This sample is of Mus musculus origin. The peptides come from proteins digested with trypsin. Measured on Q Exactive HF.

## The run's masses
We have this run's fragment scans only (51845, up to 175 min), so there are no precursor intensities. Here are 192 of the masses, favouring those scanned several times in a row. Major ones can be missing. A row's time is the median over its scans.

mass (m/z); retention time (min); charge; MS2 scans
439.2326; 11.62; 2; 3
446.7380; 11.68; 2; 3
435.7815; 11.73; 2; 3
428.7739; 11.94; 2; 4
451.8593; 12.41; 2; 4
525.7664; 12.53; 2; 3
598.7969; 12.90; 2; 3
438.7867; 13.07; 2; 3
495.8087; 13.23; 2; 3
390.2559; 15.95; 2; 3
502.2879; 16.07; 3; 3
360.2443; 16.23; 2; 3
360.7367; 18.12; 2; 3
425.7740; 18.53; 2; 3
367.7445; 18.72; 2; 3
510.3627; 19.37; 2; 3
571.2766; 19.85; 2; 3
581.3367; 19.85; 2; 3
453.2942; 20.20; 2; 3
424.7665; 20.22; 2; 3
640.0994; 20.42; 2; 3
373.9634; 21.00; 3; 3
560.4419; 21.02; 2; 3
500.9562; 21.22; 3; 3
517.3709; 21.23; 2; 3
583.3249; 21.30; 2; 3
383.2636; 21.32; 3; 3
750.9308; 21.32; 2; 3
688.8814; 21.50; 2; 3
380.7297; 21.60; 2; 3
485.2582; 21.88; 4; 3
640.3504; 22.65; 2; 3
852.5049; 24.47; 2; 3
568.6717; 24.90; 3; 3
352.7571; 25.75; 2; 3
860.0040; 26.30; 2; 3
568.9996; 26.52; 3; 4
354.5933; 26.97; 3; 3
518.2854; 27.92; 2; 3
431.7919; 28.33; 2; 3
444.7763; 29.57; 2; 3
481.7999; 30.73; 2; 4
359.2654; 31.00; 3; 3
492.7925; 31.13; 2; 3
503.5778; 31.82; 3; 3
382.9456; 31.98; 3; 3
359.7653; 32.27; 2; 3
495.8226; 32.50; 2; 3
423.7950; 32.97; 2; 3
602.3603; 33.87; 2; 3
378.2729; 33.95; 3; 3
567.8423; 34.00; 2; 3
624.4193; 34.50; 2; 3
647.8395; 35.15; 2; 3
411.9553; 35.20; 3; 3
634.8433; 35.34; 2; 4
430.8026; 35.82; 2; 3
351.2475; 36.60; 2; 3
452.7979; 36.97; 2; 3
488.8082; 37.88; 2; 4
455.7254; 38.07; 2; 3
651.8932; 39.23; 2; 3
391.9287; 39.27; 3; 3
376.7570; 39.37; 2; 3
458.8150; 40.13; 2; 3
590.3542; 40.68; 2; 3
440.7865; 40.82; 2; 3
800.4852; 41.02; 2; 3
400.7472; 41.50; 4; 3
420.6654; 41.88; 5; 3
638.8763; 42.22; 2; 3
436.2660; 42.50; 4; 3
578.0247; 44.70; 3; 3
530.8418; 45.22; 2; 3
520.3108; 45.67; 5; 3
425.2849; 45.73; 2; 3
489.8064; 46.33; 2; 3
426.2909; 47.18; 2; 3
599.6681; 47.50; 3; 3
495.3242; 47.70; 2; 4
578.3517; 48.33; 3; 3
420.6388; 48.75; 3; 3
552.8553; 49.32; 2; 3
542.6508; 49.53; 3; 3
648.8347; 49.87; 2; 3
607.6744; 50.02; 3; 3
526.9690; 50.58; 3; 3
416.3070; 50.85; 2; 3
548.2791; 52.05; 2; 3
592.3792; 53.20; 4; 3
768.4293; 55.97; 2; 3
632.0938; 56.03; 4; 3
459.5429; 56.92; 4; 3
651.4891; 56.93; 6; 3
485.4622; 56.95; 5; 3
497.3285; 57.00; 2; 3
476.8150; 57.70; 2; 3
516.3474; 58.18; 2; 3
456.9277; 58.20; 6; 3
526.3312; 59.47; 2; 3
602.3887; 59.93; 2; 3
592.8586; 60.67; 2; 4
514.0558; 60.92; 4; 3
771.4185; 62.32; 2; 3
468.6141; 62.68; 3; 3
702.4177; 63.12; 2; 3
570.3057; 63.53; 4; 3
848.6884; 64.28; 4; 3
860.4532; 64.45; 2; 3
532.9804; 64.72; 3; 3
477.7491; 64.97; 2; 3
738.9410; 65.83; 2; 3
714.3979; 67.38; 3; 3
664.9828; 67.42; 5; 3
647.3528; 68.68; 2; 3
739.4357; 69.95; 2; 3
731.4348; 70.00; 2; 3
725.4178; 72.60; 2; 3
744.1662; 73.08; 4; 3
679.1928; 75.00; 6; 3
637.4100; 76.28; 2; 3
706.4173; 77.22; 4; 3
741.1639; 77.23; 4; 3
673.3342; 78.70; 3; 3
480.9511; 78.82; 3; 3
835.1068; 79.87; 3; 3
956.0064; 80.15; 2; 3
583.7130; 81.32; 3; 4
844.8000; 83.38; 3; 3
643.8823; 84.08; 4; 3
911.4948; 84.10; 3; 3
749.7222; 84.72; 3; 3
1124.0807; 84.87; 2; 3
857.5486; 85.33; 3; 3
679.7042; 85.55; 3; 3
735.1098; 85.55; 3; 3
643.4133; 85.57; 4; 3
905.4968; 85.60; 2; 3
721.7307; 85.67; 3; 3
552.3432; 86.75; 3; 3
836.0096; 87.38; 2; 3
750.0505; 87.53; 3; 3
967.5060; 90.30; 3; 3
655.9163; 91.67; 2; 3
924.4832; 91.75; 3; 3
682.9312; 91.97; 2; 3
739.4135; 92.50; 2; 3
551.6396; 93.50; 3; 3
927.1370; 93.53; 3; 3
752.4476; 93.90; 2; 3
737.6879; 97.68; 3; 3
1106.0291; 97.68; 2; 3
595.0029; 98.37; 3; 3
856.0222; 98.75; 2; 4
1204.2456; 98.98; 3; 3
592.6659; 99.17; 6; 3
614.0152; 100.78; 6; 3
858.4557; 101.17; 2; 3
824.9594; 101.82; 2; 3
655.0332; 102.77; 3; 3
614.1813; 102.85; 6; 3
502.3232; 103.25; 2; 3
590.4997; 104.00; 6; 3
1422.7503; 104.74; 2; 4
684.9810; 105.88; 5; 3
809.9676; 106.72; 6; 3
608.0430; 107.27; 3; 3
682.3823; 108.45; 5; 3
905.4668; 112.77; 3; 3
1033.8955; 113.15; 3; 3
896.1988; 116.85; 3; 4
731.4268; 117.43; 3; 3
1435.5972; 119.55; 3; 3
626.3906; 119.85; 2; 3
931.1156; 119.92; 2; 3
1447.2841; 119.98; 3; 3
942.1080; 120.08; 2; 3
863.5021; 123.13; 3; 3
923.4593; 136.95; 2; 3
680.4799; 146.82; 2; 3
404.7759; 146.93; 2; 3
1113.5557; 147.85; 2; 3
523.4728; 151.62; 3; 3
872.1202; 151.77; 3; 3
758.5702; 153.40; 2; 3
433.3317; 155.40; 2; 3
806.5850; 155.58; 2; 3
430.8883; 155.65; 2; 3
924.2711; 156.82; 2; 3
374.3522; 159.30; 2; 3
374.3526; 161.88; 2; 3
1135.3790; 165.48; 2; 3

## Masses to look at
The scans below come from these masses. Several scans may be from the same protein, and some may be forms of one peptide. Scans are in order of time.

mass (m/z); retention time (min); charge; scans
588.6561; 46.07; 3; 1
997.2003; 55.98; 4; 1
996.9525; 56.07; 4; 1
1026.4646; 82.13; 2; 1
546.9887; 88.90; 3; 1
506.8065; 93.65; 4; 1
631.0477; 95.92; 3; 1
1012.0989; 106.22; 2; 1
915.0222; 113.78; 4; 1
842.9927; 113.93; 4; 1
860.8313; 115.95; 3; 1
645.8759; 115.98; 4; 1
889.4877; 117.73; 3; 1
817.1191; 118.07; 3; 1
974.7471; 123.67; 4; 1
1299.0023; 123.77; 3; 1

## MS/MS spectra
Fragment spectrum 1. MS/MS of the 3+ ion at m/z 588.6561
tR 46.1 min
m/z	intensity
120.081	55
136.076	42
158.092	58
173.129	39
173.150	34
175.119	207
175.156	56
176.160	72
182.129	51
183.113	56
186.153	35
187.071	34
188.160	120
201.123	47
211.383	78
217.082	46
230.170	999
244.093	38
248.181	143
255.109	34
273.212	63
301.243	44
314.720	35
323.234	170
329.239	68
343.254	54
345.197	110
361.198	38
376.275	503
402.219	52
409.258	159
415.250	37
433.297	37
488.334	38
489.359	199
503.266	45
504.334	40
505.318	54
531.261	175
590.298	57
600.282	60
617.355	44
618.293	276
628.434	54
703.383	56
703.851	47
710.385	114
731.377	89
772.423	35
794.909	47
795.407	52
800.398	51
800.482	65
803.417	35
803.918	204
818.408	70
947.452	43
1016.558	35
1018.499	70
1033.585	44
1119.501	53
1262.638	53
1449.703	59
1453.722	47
Ranking:
  (tmt)-N(deam)GESLSEGDRLK(tmt) - 99%
Source protein: Cell adhesion molecule CEACAM1 (Ceacam1, P31809) (or a close relative)
Interpreted peaks:
SL-CO internal: 173.129
SL-H2O internal: 183.113
GE internal: 187.071
SL internal: 201.123
ES internal: 217.082
cleaved tag: 230.170
y3-NH3(2+): 314.720
y3(2+): 323.234
b1: 345.197
y1: 376.275
b2: 402.219
y5(2+): 409.258
y2: 489.359
a3: 503.266
b3: 531.261
a4: 590.298
b4-H2O: 600.282
y9(2+): 617.355
b4: 618.293
y3-NH3: 628.434
a5: 703.383
y11(2+): 710.385
b5: 731.377
b6-H2O: 800.398
y5-NH3: 800.482
b6: 818.408
b7: 947.452
y7-NH3: 1016.558
y7: 1033.585
b9: 1119.501

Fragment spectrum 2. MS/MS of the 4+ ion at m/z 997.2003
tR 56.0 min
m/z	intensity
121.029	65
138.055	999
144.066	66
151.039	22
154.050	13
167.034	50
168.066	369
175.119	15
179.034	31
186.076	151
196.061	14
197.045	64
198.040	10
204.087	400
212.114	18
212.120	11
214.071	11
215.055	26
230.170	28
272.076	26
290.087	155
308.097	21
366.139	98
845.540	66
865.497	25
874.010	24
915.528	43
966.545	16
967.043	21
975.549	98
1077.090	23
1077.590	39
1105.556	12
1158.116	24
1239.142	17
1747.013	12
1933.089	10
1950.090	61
Ranking: unassigned

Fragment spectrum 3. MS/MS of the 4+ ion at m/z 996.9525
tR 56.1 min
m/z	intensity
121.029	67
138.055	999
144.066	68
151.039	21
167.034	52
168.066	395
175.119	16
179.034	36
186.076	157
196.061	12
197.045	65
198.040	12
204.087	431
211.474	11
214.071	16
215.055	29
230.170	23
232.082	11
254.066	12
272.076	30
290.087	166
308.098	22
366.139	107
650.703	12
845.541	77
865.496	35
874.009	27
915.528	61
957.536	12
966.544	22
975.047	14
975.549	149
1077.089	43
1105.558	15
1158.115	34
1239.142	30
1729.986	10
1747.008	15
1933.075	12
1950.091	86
Ranking: none found

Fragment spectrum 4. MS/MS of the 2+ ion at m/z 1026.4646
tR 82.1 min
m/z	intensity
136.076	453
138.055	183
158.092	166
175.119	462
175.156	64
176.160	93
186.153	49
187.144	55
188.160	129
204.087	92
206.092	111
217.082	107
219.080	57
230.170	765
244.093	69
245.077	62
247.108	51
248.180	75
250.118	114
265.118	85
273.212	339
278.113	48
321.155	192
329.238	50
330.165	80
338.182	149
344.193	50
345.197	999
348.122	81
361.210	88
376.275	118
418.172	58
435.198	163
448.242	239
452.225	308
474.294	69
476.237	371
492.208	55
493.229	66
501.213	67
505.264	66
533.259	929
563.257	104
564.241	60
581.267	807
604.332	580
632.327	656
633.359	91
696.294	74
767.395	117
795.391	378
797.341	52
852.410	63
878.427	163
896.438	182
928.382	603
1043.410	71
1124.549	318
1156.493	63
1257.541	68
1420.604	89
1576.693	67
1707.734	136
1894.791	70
Ranking:
  (tmt)-DMGVYTLDMTDENYR - 99%
Source protein: Cell adhesion molecule CEACAM1 (Ceacam1, P31809)
Interpreted peaks:
Y immonium: 136.076
y1-NH3: 158.092
y1: 175.119
TD internal: 217.082
cleaved tag: 230.170
EN internal: 244.093
DE internal: 245.077
YT-H2O internal: 247.108
NY-CO internal: 250.118
YT internal: 265.118
NY internal: 278.113
y2-NH3: 321.155
TLD internal: 330.165
y2: 338.182
b1: 345.197
DMT internal: 348.122
y3-NH3: 435.198
a2: 448.242
y3: 452.225
b2: 476.237
YTLD internal: 493.229
a3: 505.264
b3: 533.259
y4-H2O: 563.257
y4-NH3: 564.241
y4: 581.267
a4: 604.332
b4: 632.327
y5: 696.294
a5: 767.395
b5: 795.391
y6: 797.341
b6-H2O: 878.427
b6: 896.438
y7: 928.382
y8: 1043.410
b8: 1124.549
y9: 1156.493
y10: 1257.541
y11: 1420.604
y13: 1576.693
y14: 1707.734

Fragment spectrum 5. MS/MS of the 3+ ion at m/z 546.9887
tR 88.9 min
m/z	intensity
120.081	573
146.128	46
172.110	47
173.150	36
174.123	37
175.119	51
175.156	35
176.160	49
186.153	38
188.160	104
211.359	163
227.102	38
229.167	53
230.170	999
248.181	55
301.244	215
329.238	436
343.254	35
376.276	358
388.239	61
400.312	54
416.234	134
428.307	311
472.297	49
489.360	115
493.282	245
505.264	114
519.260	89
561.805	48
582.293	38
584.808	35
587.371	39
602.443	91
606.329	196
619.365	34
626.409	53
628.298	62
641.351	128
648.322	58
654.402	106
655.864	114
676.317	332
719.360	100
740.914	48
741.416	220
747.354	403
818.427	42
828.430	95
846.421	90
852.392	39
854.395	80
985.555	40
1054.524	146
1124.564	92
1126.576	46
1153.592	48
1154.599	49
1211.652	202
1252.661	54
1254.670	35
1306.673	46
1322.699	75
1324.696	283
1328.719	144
Ranking:
  (tmt)-VVPEMTEILK(tmt) with a sodium ion in place of a proton (+21.982 Da); the site is not settled - 90%
Source protein: Electron transfer flavoprotein subunit alpha, mitochondrial (Etfa, Q99LC5)
Interpreted peaks:
cleaved tag: 230.170
a1: 301.244
b1: 329.238
y1: 376.276
a2: 400.312
b2: 428.307
y2: 489.360
y6(2+): 493.282
y3: 602.443
y8(2+): 606.329
a4: 626.409
b4: 654.402
y9(2+): 655.864
y6: 985.555
y8: 1211.652

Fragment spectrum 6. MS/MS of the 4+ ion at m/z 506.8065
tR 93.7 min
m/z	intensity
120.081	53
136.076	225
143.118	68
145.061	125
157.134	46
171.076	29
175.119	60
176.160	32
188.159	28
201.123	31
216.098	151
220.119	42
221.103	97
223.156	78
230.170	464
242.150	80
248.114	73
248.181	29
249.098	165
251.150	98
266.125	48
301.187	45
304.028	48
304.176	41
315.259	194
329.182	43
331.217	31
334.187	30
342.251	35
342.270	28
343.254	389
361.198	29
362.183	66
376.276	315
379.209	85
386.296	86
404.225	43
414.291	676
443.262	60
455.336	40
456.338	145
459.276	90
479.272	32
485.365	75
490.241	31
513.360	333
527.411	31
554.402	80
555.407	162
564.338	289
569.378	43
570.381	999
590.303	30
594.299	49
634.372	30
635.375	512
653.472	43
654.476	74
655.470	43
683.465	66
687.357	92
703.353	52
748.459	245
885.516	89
Ranking:
  (tmt)-IAVGISGAIQHLAGMK(tmt) - 99%
Source protein: Electron transfer flavoprotein subunit alpha, mitochondrial (Etfa, Q99LC5)
Interpreted peaks:
SG internal: 145.061
IS internal: 201.123
SGA internal: 216.098
HL-CO internal: 223.156
cleaved tag: 230.170
IQ internal: 242.150
HL internal: 251.150
QH internal: 266.125
a1: 315.259
ISGA internal: 329.182
b1: 343.254
y1: 376.276
IQH internal: 379.209
a2: 386.296
b2: 414.291
y6(2+): 443.262
a3: 485.365
b3: 513.360
y3: 564.338
b4: 570.381
y4: 635.375
a5: 655.470
b5: 683.465
y5: 748.459
y6: 885.516

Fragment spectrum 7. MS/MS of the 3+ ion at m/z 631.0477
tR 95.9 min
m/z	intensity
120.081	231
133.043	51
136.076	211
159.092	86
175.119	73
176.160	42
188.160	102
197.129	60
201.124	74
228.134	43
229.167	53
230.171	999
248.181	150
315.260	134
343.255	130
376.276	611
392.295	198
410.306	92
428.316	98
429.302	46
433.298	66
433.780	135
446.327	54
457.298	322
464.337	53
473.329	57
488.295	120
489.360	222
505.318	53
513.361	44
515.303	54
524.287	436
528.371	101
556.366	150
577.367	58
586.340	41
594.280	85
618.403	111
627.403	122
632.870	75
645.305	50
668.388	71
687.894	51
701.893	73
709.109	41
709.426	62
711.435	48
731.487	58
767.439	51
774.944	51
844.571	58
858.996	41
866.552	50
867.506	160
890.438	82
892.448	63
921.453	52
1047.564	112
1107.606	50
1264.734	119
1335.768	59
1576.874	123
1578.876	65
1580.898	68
Ranking:
  (tmt)-LNVAPVSDIIEIK(tmt) and a sodium ion in place of a proton (+21.982 Da), position not fixed by the fragments - 90%
Source protein: Electron transfer flavoprotein subunit alpha, mitochondrial (Etfa, Q99LC5)
Interpreted peaks:
cleaved tag: 230.171
a1: 315.260
b1: 343.255
y1: 376.276
a2: 429.302
b2: 457.298
y2: 489.360
a3: 528.371
b3: 556.366
y3: 618.403
b4: 627.403
y9(2+): 632.870
y10(2+): 668.388
y4: 731.487
y12(2+): 774.944
y5: 844.571
b8: 1047.564
y9: 1264.734
y10: 1335.768

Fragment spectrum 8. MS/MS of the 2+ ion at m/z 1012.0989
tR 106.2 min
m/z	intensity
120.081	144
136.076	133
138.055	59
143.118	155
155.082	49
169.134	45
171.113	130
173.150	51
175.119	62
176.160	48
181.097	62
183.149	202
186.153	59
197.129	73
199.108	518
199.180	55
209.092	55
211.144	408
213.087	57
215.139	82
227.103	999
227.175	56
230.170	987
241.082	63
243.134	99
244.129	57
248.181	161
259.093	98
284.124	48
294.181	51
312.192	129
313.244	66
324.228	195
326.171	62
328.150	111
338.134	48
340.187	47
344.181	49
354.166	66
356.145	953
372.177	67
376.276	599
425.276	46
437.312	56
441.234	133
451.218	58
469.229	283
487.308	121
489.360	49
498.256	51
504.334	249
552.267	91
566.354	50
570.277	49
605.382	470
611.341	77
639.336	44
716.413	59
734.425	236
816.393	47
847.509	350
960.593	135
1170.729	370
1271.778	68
Ranking:
  GLLPEELTPLILETQK(tmt) - 99%
Source protein: Electron transfer flavoprotein subunit alpha, mitochondrial (Etfa, Q99LC5)
Interpreted peaks:
a2: 143.118
b2: 171.113
cleaved tag: 230.170
LTP-H2O internal: 294.181
LTP internal: 312.192
LLP internal: 324.228
ELT-H2O internal: 326.171
PEE-H2O internal: 338.134
LPE internal: 340.187
ELT internal: 344.181
EEL-H2O internal: 354.166
PEE internal: 356.145
EEL internal: 372.177
y1: 376.276
LTPL internal: 425.276
PLIL internal: 437.312
ELTP internal: 441.234
LPEE internal: 469.229
y2-NH3: 487.308
y2: 504.334
PLILE internal: 566.354
PEELT internal: 570.277
y3: 605.382
a6: 611.341
b6: 639.336
y4-H2O: 716.413
y4: 734.425
y5: 847.509
y6: 960.593
y8: 1170.729
y9: 1271.778

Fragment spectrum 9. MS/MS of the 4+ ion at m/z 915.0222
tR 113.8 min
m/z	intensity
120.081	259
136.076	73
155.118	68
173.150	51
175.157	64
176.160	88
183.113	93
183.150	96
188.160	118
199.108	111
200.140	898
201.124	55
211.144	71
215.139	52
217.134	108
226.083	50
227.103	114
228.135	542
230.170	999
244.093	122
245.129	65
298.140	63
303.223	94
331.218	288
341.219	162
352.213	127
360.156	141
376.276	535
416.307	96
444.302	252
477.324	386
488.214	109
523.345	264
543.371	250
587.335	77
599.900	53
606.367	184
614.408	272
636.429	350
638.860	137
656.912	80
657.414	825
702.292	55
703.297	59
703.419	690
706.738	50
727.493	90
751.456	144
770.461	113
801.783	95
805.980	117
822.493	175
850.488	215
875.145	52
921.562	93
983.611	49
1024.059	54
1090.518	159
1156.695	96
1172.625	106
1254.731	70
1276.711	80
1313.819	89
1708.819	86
Ranking:
  (tmt)-TIVAINK(tmt)DPEAPIFQVADYGIVADLFK(tmt) plus a sodium ion in place of a proton (+21.982 Da), site not determined - 90%
Source protein: Electron transfer flavoprotein subunit alpha, mitochondrial (Etfa, Q99LC5)
Interpreted peaks:
F immonium: 120.081
Y immonium: 136.076
PI-CO internal: 183.150
PE-CO internal: 199.108
IN-CO internal: 200.140
PI internal: 211.144
PE internal: 227.103
IN internal: 228.135
cleaved tag: 230.170
PEA internal: 298.140
a1: 303.223
b1: 331.218
GIVA internal: 341.219
y1: 376.276
a2: 416.307
b2: 444.302
y2: 523.345
b3: 543.371
NK(tmt)D internal: 587.335
b7(2+): 599.900
b4: 614.408
y3: 636.429
b8(2+): 657.414
b5: 727.493
y4: 751.456
b10(2+): 770.461
b11(2+): 805.980
y5: 822.493
y6: 921.562
y16(2+): 1024.059
y19(2+): 1172.625
y9: 1254.731
b8: 1313.819

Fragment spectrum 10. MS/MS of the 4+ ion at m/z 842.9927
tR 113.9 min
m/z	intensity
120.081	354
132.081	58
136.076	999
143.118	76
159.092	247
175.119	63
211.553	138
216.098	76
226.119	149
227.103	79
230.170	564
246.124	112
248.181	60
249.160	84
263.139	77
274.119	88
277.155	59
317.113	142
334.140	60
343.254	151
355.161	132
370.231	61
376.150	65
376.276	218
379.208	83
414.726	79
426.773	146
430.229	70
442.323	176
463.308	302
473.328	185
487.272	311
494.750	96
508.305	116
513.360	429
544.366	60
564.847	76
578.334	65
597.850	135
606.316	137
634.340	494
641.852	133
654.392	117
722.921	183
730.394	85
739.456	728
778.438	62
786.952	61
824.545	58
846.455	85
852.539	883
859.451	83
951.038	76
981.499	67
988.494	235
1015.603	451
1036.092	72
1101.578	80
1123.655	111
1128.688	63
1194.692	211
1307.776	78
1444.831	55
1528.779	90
Ranking:
  (tmt)-IVAPELYIAVGISGAIQHLAGMK(tmt)DSK(tmt) - 99%
Source protein: Electron transfer flavoprotein subunit alpha, mitochondrial (Etfa, Q99LC5)
Interpreted peaks:
Y immonium: 136.076
SGA internal: 216.098
PE internal: 227.103
cleaved tag: 230.170
LY-CO internal: 249.160
LY internal: 277.155
b1: 343.254
y1: 376.276
IQH internal: 379.208
b2: 442.323
y2: 463.308
b3: 513.360
y3: 578.334
y7(2+): 597.850
y8(2+): 654.392
y9(2+): 722.921
b5: 739.456
y10-NH3(2+): 778.438
y10(2+): 786.952
a6: 824.545
b6: 852.539
y14(2+): 951.038
b7: 1015.603
y16(2+): 1036.092
y6: 1123.655
b8: 1128.688
y7: 1194.692
y8: 1307.776
y9: 1444.831

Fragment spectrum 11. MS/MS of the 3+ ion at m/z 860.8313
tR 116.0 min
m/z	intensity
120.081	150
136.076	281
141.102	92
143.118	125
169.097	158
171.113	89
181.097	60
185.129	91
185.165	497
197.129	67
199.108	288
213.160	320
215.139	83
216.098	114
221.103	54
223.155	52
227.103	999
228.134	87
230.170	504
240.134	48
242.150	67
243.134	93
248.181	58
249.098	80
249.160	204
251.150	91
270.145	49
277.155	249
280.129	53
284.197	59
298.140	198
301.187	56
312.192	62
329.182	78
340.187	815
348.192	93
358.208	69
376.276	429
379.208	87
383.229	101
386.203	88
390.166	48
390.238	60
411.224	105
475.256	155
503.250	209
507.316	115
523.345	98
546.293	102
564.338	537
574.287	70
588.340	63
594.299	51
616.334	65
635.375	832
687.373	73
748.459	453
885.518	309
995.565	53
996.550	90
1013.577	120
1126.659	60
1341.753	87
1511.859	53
Compared with scan 6, the neutral mass is about 556.28 Da heavier. The peaks in common include that scan's y1, y3, y4, y5 and y6. Shifted by that mass: scan 6's b4 to 1126.659 (b11 here).
Ranking:
  IVAPELYIAVGISGAIQHLAGMK(tmt) - 99%
Source protein: Electron transfer flavoprotein subunit alpha, mitochondrial (Etfa, Q99LC5)
Interpreted peaks:
Y immonium: 136.076
a2: 185.165
b2: 213.160
SGA internal: 216.098
AVG internal: 228.134
cleaved tag: 230.170
GAI internal: 242.150
APE-H2O internal: 280.129
b3: 284.197
APE internal: 298.140
ISGA internal: 329.182
PEL internal: 340.187
YIA internal: 348.192
y1: 376.276
IQH internal: 379.208
LYI internal: 390.238
APEL internal: 411.224
PELY internal: 503.250
y2: 507.316
y3: 564.338
PELYI internal: 616.334
y4: 635.375
PELYIA internal: 687.373
y5: 748.459
y6: 885.518
y7-NH3: 996.550
y7: 1013.577
b11: 1126.659
y11: 1341.753
y13: 1511.859

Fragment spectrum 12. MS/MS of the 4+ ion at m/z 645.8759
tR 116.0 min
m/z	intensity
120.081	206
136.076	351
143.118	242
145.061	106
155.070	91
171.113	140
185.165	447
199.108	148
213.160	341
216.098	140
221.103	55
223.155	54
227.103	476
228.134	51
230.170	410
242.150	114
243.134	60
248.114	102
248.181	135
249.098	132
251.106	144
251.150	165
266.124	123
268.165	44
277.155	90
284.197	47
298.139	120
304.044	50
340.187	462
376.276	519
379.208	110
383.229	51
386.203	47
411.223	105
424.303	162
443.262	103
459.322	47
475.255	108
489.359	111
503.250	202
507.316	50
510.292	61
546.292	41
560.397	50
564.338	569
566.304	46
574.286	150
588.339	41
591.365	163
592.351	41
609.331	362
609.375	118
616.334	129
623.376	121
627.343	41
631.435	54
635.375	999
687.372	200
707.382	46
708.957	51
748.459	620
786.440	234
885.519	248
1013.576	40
The same neutral mass as scan 11, in a different charge state and at about the same time. Shared peaks include scan 11's b3, y1, y2, y3, y4, y5, y6 and y7.
Ranking:
  IVAPELYIAVGISGAIQHLAGMK(tmt) - 99%
Source protein: Electron transfer flavoprotein subunit alpha, mitochondrial (Etfa, Q99LC5)
Interpreted peaks:
Y immonium: 136.076
VA-CO internal: 143.118
SG internal: 145.061
VA internal: 171.113
a2: 185.165
PE-CO internal: 199.108
b2: 213.160
SGA internal: 216.098
HL-CO internal: 223.155
PE internal: 227.103
AVG internal: 228.134
cleaved tag: 230.170
IQ internal: 242.150
EL internal: 243.134
HL internal: 251.150
QH internal: 266.124
VAP internal: 268.165
LY internal: 277.155
b3: 284.197
APE internal: 298.139
PEL internal: 340.187
y1: 376.276
IQH internal: 379.208
APEL internal: 411.223
y6(2+): 443.262
PELY internal: 503.250
y2: 507.316
b5: 510.292
y3: 564.338
PELYI internal: 616.334
b6: 623.376
y4: 635.375
PELYIA internal: 687.372
y5: 748.459
b7: 786.440
y6: 885.519
y7: 1013.576

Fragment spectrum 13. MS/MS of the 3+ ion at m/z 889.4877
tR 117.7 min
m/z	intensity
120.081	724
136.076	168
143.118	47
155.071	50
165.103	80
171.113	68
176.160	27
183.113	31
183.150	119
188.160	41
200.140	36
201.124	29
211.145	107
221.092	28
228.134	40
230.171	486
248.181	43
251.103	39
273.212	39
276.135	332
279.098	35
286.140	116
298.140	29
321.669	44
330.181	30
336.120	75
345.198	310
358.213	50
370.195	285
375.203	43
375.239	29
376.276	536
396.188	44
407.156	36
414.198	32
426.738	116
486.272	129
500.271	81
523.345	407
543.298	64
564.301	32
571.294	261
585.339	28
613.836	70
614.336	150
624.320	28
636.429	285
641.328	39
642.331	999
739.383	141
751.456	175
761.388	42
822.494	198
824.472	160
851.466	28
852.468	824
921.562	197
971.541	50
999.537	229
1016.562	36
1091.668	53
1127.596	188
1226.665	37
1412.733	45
Against scan 9, the neutral mass is about 990.62 Da lighter. Recurring here: scan 9's y1, y2, y3, y4, y5 and y6.
Ranking:
  (tmt)-DPEAPIFQVADYGIVADLFK(tmt) - 99%
Source protein: Electron transfer flavoprotein subunit alpha, mitochondrial (Etfa, Q99LC5)
Interpreted peaks:
F immonium: 120.081
Y immonium: 136.076
VA-CO internal: 143.118
VA internal: 171.113
PI-CO internal: 183.150
QV-CO internal: 200.140
PI internal: 211.145
YG internal: 221.092
QV internal: 228.134
cleaved tag: 230.171
DY-CO internal: 251.103
FQ internal: 276.135
DY internal: 279.098
VAD internal: 286.140
PEA internal: 298.140
DYG internal: 336.120
b1: 345.198
PIF internal: 358.213
FQV internal: 375.203
y1: 376.276
ADYG internal: 407.156
QVAD internal: 414.198
PIFQ internal: 486.272
y2: 523.345
a3: 543.298
b3: 571.294
PIFQV internal: 585.339
a4: 614.336
b4-H2O: 624.320
y3: 636.429
b4: 642.331
b5: 739.383
y4: 751.456
y5: 822.494
a6: 824.472
b6: 852.468
y6: 921.562
a7: 971.541
b7: 999.537
y8: 1091.668
b8: 1127.596
b9: 1226.665
b11: 1412.733

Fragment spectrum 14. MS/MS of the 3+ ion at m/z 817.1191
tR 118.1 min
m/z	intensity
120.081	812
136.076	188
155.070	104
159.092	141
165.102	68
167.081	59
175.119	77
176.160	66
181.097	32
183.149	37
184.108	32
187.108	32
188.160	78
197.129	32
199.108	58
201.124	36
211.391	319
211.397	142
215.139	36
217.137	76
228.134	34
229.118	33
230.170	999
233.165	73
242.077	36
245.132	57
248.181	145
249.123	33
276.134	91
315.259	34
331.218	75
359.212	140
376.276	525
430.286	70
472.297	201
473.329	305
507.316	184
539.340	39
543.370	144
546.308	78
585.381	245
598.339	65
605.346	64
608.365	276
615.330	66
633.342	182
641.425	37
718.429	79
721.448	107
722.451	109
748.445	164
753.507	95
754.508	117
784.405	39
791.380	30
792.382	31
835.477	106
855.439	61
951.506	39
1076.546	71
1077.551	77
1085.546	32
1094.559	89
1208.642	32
Ranking:
  (tmt)-EIIYSN(deam)GSLLFQMITMK(tmt) as its M+2 isotope - 90%
Source protein: Cell adhesion molecule CEACAM1 (Ceacam1, P31809)
Interpreted peaks:
F immonium: 120.081
Y immonium: 136.076
IT-H2O internal: 197.129
SL internal: 201.124
IT internal: 215.139
MI-CO internal: 217.137
cleaved tag: 230.170
MI internal: 245.132
FQ internal: 276.134
a1: 331.218
b1: 359.212
y1: 376.276
b2: 472.297
y2: 507.316
b3: 585.381
y3: 608.365
y4: 721.448
y4+i: 722.451
b4: 748.445
b5: 835.477
b8-H2O: 1076.546
b8-H2O+i: 1077.551
b8: 1094.559

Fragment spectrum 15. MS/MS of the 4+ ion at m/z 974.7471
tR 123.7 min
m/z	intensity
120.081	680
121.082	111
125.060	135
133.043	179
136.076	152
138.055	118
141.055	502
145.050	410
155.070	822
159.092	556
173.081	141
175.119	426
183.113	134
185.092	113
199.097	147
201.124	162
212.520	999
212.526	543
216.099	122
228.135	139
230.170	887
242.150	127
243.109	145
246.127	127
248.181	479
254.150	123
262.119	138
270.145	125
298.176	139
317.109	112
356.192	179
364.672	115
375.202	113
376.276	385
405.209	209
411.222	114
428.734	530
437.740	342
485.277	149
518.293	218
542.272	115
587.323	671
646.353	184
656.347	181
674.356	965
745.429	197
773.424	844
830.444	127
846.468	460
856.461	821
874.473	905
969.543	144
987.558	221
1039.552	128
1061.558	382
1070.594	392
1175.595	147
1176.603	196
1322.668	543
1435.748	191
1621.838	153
Ranking:
  (tmt)-ELDSVTLTC(cam)LSNDIGANIQWLFNSQSLQLTER as its M+1 isotope - 35%
  (tmt)-ELDSVTLTC(cam)LSN(deam)DIGANIQWLFNSQSLQLTER - 25%
  (tmt)-ELDSVTLTC(cam)LSNDIGAN(deam)IQWLFNSQSLQLTER - 25%
  (tmt)-ELDSVTLTC(cam)LSNDIGANIQ(deam)WLFNSQSLQLTER - 5%
Either deamidation, or the instrument picked a heavier isotope.
Source protein: Cell adhesion molecule CEACAM1 (Ceacam1, P31809)
Interpreted peaks (best match):
F immonium: 120.081
C(cam) immonium: 133.043
W immonium: 159.092
y1: 175.119
VT-H2O internal: 183.113
VT internal: 201.124
SQ internal: 216.099
NI internal: 228.135
cleaved tag: 230.170
IQ internal: 242.150
GAN internal: 243.109
FN internal: 262.119
SND internal: 317.109
NIQ internal: 356.192
LFN internal: 375.202
y3: 405.209
y4: 518.293
NIQW internal: 542.272
b3: 587.323
y5: 646.353
b4-H2O: 656.347
b4: 674.356
a5: 745.429
b5: 773.424
y7: 846.468
b6-H2O: 856.461
b6: 874.473
b7-H2O: 969.543
b7: 987.558
y9: 1061.558
b8-H2O: 1070.594
y10: 1175.595
y10+i: 1176.603
y11: 1322.668
y12: 1435.748
y13: 1621.838

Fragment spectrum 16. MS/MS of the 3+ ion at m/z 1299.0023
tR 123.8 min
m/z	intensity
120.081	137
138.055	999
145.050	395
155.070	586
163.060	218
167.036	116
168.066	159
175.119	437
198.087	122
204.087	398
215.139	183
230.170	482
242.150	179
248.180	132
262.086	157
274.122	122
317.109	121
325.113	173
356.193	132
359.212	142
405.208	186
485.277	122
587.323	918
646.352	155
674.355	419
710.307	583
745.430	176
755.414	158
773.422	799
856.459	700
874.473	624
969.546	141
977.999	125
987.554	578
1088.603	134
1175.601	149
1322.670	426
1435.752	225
Ranking:
  (tmt)-ELDSVTLTC(cam)LSNDIGANIQWLFNSQSLQLTER - 90%
Source protein: Cell adhesion molecule CEACAM1 (Ceacam1, P31809)
Interpreted peaks:
F immonium: 120.081
y1: 175.119
TL internal: 215.139
cleaved tag: 230.170
IQ internal: 242.150
TC(cam) internal: 262.086
C(cam)L internal: 274.122
SND internal: 317.109
NIQ internal: 356.193
b1: 359.212
y3: 405.208
b3: 587.323
y5: 646.352
b4: 674.355
a5: 745.430
b5-H2O: 755.414
b5: 773.422
b6-H2O: 856.459
b6: 874.473
b7-H2O: 969.546
b7: 987.554
b8: 1088.603
y10: 1175.601
y11: 1322.670
y12: 1435.752

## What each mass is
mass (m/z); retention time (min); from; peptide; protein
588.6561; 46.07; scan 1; (tmt)-N(deam)GESLSEGDRLK(tmt); Ceacam1 (or a close relative)
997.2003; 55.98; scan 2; no label; -
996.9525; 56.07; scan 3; no label; -
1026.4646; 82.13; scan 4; (tmt)-DMGVYTLDMTDENYR; Ceacam1
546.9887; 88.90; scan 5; (tmt)-VVPEMTEILK(tmt) + a sodium ion in place of a proton (+21.982 Da) (site open); Etfa
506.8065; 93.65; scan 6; (tmt)-IAVGISGAIQHLAGMK(tmt); Etfa
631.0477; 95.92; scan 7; (tmt)-LNVAPVSDIIEIK(tmt) with a sodium ion in place of a proton (+21.982 Da); the site is not settled; Etfa
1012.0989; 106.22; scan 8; GLLPEELTPLILETQK(tmt); Etfa
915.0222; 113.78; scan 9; (tmt)-TIVAINK(tmt)DPEAPIFQVADYGIVADLFK(tmt) with a sodium ion in place of a proton (+21.982 Da) (unlocalised); Etfa
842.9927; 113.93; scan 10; (tmt)-IVAPELYIAVGISGAIQHLAGMK(tmt)DSK(tmt); Etfa
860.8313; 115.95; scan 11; IVAPELYIAVGISGAIQHLAGMK(tmt); Etfa
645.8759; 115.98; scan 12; IVAPELYIAVGISGAIQHLAGMK(tmt); Etfa
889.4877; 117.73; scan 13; (tmt)-DPEAPIFQVADYGIVADLFK(tmt); Etfa
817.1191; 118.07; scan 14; (tmt)-EIIYSN(deam)GSLLFQMITMK(tmt) as its M+2 isotope; Ceacam1
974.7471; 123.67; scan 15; (tmt)-ELDSVTLTC(cam)LSNDIGANIQWLFNSQSLQLTER as its M+1 isotope (uncertain); Ceacam1
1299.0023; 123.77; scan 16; (tmt)-ELDSVTLTC(cam)LSNDIGANIQWLFNSQSLQLTER; Ceacam1

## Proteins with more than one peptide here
- Scans 1, 4, 14, 15 and 16: 4 peptides of Cell adhesion molecule CEACAM1 (Ceacam1, P31809). These scans cover residues 99-130, 183-194 and 338-369 of its 521 residues. 1 of the peptides could also come from a close relative.
- Scans 5, 6, 7, 8, 9, 10, 11, 12 and 13: 8 peptides of Electron transfer flavoprotein subunit alpha, mitochondrial (Etfa, Q99LC5). These scans cover residues 86-101, 127-139 and 269-331 of its 333 residues.